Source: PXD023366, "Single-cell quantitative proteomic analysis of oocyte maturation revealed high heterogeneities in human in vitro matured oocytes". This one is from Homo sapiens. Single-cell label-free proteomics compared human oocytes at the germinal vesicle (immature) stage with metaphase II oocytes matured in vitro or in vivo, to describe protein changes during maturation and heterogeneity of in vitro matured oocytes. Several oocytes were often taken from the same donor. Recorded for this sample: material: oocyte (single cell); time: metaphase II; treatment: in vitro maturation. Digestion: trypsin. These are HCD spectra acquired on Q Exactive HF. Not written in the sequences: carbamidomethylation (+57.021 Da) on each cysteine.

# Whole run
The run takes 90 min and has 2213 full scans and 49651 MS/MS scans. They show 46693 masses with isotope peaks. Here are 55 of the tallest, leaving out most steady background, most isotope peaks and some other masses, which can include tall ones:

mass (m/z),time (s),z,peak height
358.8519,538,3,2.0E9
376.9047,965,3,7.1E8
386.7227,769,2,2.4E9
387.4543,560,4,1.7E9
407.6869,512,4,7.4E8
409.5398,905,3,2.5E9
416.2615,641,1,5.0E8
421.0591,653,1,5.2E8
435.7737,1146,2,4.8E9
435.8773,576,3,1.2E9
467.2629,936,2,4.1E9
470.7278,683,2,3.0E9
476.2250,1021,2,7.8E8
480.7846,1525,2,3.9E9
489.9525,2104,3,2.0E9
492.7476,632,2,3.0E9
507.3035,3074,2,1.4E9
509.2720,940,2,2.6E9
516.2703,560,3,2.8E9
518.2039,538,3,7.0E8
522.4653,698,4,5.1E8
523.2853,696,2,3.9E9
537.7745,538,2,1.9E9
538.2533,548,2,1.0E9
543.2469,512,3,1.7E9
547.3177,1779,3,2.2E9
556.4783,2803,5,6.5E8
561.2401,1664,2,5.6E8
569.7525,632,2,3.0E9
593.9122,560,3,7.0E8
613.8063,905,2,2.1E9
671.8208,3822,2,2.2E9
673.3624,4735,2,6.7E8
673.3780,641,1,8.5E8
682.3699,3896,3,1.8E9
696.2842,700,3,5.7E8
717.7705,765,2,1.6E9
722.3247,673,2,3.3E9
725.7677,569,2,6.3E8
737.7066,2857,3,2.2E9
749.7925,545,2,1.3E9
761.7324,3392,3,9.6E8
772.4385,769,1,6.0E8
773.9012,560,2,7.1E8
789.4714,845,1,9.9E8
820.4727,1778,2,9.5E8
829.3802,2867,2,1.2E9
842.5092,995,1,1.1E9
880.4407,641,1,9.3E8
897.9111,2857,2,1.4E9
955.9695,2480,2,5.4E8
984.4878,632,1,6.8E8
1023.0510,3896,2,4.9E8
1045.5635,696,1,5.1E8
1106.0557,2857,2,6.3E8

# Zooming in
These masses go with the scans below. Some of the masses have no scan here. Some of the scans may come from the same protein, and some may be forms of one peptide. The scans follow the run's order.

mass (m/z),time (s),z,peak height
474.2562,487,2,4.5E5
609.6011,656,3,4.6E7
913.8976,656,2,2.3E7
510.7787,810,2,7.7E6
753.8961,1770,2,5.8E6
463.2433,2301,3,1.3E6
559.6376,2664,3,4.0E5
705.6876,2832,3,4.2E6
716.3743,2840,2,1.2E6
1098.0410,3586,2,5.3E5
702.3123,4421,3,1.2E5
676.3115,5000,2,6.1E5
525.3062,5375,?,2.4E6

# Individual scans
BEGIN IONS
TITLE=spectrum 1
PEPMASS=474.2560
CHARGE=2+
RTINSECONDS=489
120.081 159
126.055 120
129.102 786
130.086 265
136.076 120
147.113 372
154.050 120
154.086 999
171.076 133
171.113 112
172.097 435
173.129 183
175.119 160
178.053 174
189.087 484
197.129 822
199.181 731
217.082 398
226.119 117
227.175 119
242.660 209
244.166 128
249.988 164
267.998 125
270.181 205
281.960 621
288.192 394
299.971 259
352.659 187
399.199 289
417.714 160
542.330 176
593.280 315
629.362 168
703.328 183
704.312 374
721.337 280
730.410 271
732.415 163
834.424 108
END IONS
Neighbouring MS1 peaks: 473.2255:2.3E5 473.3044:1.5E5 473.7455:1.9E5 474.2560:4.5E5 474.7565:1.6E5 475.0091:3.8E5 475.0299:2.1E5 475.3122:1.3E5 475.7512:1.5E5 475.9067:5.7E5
Putative peptide: LLQGHHDK - high
Marked peaks: y1-H2O = 129.102, y1-NH3 = 130.086, y1 = 147.113, a2 = 199.181, b2 = 227.175, y6-NH3++ = 352.659, y3 = 399.199, y7++ = 417.714, y5 = 593.280, y6-H2O = 703.328, y6-NH3 = 704.312, y6 = 721.337, y7 = 834.424

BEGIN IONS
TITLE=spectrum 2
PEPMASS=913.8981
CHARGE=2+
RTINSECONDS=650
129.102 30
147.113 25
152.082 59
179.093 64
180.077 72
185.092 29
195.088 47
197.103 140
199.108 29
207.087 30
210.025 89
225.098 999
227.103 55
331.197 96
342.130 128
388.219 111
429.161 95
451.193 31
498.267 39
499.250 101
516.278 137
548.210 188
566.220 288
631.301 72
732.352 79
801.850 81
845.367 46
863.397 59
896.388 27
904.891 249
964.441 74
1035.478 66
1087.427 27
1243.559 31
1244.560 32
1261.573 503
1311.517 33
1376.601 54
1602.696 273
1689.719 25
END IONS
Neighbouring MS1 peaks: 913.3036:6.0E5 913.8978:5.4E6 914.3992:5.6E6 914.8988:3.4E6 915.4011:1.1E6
Putative peptide: HSPEDPEATMTDQGPSK - high
Marked peaks: y1-H2O = 129.102, y1 = 147.113, int SP = 185.092, a2 = 197.103, int PE-CO = 199.108, b2-H2O = 207.087, b2 = 225.098, int PE = 227.103, y3 = 331.197, int PED = 342.130, y4 = 388.219, int SPED = 429.161, b4 = 451.193, y5-H2O = 498.267, y5-NH3 = 499.250, y5 = 516.278, b5-H2O = 548.210, b5 = 566.220, y6 = 631.301, y7 = 732.352, y15++ = 801.850, y16++ = 845.367, y8 = 863.397, prec-H2O++ = 904.891, y9 = 964.441, y10 = 1035.478, y12-H2O = 1243.559, y12-H2O iso1 = 1244.560, y12 = 1261.573, b12 = 1311.517, y13 = 1376.601, y15 = 1602.696, y16 = 1689.719

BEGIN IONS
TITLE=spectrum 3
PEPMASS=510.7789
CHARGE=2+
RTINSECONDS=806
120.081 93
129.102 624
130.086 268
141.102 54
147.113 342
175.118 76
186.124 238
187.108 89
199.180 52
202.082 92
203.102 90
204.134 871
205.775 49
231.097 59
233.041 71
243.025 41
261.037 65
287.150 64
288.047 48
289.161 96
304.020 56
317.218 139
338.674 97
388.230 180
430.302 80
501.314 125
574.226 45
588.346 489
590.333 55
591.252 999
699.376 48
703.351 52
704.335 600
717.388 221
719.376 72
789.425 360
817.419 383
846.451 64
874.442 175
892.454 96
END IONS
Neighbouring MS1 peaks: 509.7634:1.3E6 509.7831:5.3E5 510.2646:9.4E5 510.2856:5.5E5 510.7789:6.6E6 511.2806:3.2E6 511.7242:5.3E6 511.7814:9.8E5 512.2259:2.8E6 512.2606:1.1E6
Putative peptide: FRDGDILGK - high
Marked peaks: imm F = 120.081, y1-H2O = 129.102, y1-NH3 = 130.086, y1 = 147.113, y2-H2O = 186.124, y2-NH3 = 187.108, y2 = 204.134, b2-NH3 = 287.150, y3 = 317.218, y4 = 430.302, b5-NH3 = 574.226, b5 = 591.252, b6 = 704.335, a7 = 789.425, b7 = 817.419, a8 = 846.451, b8 = 874.442

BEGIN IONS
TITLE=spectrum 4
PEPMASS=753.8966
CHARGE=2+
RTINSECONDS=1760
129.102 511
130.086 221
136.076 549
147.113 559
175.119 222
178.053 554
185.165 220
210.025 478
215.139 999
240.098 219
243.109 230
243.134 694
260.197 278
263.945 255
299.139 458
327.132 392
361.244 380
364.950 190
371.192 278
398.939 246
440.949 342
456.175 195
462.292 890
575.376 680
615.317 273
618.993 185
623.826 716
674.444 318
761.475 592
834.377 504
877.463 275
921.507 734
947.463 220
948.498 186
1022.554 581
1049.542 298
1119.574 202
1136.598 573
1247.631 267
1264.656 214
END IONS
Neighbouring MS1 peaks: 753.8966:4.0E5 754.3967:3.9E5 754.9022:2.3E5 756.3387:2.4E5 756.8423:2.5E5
Putative peptide: LEQNTCSVITTLK - high
Marked peaks: y1-H2O = 129.102, y1-NH3 = 130.086, y1 = 147.113, a2 = 215.139, int QN = 243.109, b2 = 243.134, y2 = 260.197, y3 = 361.244, b3 = 371.192, y4 = 462.292, y5 = 575.376, y11-H2O++ = 623.826, y6 = 674.444, y7 = 761.475, y8 = 921.507, y9 = 1022.554, y10-NH3 = 1119.574, y10 = 1136.598, y11-NH3 = 1247.631, y11 = 1264.656

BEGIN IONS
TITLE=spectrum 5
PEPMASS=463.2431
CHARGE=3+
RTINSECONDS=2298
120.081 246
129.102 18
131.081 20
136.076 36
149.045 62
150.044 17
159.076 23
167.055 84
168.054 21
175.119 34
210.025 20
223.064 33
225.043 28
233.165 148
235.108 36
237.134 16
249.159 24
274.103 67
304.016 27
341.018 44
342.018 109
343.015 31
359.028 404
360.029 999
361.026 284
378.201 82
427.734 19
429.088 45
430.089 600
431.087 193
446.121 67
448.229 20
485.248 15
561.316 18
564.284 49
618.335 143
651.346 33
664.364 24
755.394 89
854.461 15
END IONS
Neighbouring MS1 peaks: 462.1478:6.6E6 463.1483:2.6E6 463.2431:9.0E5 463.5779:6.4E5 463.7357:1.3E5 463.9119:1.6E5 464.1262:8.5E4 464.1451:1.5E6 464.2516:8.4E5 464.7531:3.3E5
Putative peptide: FISADVHGIWSR - high
Marked peaks: imm F = 120.081, y1 = 175.119, a2 = 233.165, int SAD = 274.103, y6++ = 378.201, y7++ = 427.734, y3 = 448.229, y8++ = 485.248, y4 = 561.316, y10++ = 564.284, y5 = 618.335, y6 = 755.394, y7 = 854.461

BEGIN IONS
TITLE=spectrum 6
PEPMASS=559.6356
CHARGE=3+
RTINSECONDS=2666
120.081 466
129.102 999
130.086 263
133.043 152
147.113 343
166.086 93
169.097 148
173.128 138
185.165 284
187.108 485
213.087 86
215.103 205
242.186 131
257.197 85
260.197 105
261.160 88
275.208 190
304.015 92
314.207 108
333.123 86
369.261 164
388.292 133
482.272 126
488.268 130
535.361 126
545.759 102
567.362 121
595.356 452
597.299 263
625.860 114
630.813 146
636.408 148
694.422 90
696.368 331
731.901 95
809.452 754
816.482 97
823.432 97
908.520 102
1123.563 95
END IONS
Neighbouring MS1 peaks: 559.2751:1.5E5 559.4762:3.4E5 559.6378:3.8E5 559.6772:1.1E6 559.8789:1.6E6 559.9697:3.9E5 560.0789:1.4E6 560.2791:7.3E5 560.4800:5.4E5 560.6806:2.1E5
Putative peptide: VDPDSPLHSDLQILK - fairly high
Marked peaks: y1-H2O = 129.102, y1-NH3 = 130.086, y1 = 147.113, a2 = 187.108, b2 = 215.103, y2-H2O = 242.186, y2 = 260.197, y13+++ = 488.268, y11++ = 625.860, y13++ = 731.901, y7 = 816.482
Likely also present: LVRPEVDVM(ox)CTAFHDNEETFLKK, charge 5, m/z 559.68; its peaks: y2 = 275.208, b3 = 369.261, y3 = 388.292, y4 = 535.361, b5 = 595.356, y5 = 636.408, b6 = 694.422, b7 = 809.452, b8 = 908.520, y9 = 1123.563

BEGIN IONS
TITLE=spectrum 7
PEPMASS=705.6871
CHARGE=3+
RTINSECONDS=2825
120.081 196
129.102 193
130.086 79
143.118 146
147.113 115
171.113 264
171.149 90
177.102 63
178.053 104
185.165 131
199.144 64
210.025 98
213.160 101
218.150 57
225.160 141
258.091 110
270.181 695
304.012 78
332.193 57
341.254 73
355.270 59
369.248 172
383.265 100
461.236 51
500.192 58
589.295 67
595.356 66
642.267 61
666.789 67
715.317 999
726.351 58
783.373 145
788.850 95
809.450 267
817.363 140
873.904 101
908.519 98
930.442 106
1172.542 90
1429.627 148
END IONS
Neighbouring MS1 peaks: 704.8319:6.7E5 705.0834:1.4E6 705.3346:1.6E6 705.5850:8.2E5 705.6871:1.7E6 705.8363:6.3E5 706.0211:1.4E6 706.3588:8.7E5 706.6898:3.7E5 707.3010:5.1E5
Putative peptide: GLVVLGFPCNQFGHQENAK - high
Marked peaks: imm F = 120.081, y1-H2O = 129.102, y1-NH3 = 130.086, a2 = 143.118, y1 = 147.113, b2 = 171.113, int VV-CO = 171.149, int LV-CO = 185.165, int VV = 199.144, int LV = 213.160, y2 = 218.150, int PC = 258.091, b3 = 270.181, y3 = 332.193, a4 = 341.254, b4 = 369.248, y4 = 461.236, int PCNQ = 500.192, y5 = 589.295, y11++ = 666.789, y12++ = 715.317, y6 = 726.351, y7 = 783.373, y13++ = 788.850, y14++ = 817.363, y15++ = 873.904, y8 = 930.442, y10 = 1172.542, y12 = 1429.627

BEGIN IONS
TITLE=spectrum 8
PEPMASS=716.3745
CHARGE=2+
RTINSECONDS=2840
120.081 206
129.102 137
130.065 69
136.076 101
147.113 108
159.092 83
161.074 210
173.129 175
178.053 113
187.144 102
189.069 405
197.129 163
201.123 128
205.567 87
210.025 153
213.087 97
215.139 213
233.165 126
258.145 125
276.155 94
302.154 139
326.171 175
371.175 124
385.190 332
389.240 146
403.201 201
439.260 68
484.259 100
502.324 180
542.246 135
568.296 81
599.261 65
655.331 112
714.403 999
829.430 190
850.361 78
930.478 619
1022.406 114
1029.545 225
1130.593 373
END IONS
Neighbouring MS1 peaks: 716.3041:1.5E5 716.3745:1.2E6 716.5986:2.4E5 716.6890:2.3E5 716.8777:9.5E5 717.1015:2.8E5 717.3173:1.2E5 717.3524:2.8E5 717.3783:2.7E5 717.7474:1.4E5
Putative peptide: GMITVTDPDLIEK - high
Marked peaks: y1-H2O = 129.102, y1 = 147.113, a2 = 161.074, int TV-CO = 173.129, int IT-CO = 187.144, b2 = 189.069, int IT-H2O = 197.129, int TV = 201.123, int DP = 213.087, int IT = 215.139, y2-H2O = 258.145, y2 = 276.155, b3 = 302.154, int PDL = 326.171, b4-H2O = 385.190, y3 = 389.240, b4 = 403.201, b5-H2O = 484.259, y4 = 502.324, int PDLIE = 568.296, y6 = 714.403, y7 = 829.430, y8 = 930.478, y9 = 1029.545, y10 = 1130.593

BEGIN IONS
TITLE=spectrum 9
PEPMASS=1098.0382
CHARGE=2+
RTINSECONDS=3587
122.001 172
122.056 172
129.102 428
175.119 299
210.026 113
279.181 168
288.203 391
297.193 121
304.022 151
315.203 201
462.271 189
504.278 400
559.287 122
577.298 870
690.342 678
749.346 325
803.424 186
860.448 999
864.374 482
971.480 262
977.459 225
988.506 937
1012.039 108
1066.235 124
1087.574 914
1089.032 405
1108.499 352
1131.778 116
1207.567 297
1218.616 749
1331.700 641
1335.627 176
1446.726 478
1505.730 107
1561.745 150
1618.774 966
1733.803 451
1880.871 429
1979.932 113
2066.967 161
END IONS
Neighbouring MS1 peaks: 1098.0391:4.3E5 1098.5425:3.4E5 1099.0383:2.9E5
Putative peptide: KSVFDGDDLMVQGLGESELR - high
Marked peaks: y1 = 175.119, y2 = 288.203, b3-H2O = 297.193, b3 = 315.203, b4 = 462.271, y4 = 504.278, b5-H2O = 559.287, b5 = 577.298, y6 = 690.342, b7 = 749.346, y7 = 803.424, y8 = 860.448, b8 = 864.374, y9-NH3 = 971.480, b9 = 977.459, y9 = 988.506, y10 = 1087.574, prec-H2O++ = 1089.032, b10 = 1108.499, b11 = 1207.567, y11 = 1218.616, y12 = 1331.700, b12 = 1335.627, y13 = 1446.726, b14 = 1505.730, y14 = 1561.745, y15 = 1618.774, y16 = 1733.803, y17 = 1880.871, y18 = 1979.932, y19 = 2066.967

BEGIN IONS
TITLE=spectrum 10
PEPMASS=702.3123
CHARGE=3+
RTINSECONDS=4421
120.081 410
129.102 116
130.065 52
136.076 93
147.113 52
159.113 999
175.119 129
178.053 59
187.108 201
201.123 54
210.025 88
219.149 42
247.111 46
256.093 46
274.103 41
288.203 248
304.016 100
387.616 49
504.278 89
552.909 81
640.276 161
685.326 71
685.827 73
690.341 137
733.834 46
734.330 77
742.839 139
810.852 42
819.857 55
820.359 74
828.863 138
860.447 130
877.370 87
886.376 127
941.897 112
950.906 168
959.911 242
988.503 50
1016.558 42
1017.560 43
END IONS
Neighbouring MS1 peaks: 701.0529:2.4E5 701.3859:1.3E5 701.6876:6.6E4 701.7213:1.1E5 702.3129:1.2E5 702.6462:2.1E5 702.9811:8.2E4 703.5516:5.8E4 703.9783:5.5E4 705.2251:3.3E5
Relative to scan 9, this peptide measures about 90.15 Da lighter. The peaks in common include scan 9's y1, y2, y4, y6, y8 and y9.
Putative peptide: SVFDGDDLMVQGLGESELR + a calcium ion in place of two protons (+37.947 Da) (site open) - fairly high
Marked peaks: imm F = 120.081, a2 = 159.113, y1 = 175.119, b2 = 187.108, int GES-H2O = 256.093, int GES = 274.103, y2 = 288.203, y4 = 504.278, y17+++ = 640.276, y6 = 690.341, y13-H2O++ = 733.834, y13-NH3++ = 734.330, y13++ = 742.839, y15-H2O++ = 819.857, y15-H2O++ iso1 = 820.359, y15++ = 828.863, y8 = 860.447, y16-H2O++ = 877.370, y16++ = 886.376, y17-H2O++ = 950.906, y17++ = 959.911, y9 = 988.503

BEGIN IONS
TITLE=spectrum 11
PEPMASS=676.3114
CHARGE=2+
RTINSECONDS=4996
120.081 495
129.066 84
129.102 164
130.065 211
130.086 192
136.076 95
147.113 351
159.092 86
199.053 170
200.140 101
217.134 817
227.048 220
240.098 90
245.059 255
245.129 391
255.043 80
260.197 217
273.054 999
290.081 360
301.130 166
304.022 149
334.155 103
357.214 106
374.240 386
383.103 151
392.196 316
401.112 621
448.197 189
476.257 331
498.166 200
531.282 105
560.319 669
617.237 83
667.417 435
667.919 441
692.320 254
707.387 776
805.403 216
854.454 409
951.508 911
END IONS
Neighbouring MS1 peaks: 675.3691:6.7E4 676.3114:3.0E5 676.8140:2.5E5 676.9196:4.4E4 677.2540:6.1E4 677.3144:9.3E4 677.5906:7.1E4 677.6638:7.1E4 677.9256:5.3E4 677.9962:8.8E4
Putative peptide: CEQ(-nh3)PFFWNIK - medium
Marked peaks: imm F = 120.081, y1-H2O = 129.102, y1-NH3 = 130.086, y1 = 147.113, imm W = 159.092, int PF-CO = 217.134, int PF = 245.129, y2 = 260.197, b2 = 290.081, int WN = 301.130, int FW = 334.155, y3-NH3 = 357.214, y3 = 374.240, b3-H2O = 383.103, int PFF = 392.196, b3 = 401.112, int FWN = 448.197, y7++ = 476.257, b4 = 498.166, y4 = 560.319, int PFFWN = 692.320, y5 = 707.387, int PFFWNI = 805.403, y6 = 854.454, y7 = 951.508

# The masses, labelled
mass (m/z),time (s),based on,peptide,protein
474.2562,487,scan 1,LLQGHHDK,WDFY1
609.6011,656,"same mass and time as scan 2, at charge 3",HSPEDPEATMTDQGPSK,NLRP5
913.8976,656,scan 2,HSPEDPEATMTDQGPSK,NLRP5
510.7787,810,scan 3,FRDGDILGK,HSPE1
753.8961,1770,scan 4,LEQNTCSVITTLK,WDFY1
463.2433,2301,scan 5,FISADVHGIWSR,UBA6
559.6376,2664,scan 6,VDPDSPLHSDLQILK,UBE2Q2
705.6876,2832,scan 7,GLVVLGFPCNQFGHQENAK,GPX1
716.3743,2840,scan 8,GMITVTDPDLIEK,UBA6
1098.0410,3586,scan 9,KSVFDGDDLMVQGLGESELR,NLRP5
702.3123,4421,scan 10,SVFDGDDLMVQGLGESELR + a calcium ion in place of two protons (+37.947 Da) (site open),NLRP5
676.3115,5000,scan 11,CEQ(-nh3)PFFWNIK (uncertain),"WDFY1, if the peptide is right"
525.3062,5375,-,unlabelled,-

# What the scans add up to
- Scans 1 and 4: 2 peptides of WD repeat and FYVE domain-containing protein 1 (WDFY1, Q8IWB7). These scans cover residues 184-196 and 237-244 of its 410 residues. Scan 11 may belong here too.
- Scans 2, 9 and 10: 3 peptides of NACHT, LRR and PYD domains-containing protein 5 (NLRP5, P59047). These scans cover residues 149-165 and 543-562 of its 1200 residues.
- Scans 5 and 8: 2 peptides of Ubiquitin-like modifier-activating enzyme 6 (UBA6, A0AVT1). These scans cover residues 183-194 and 491-503 of its 1052 residues.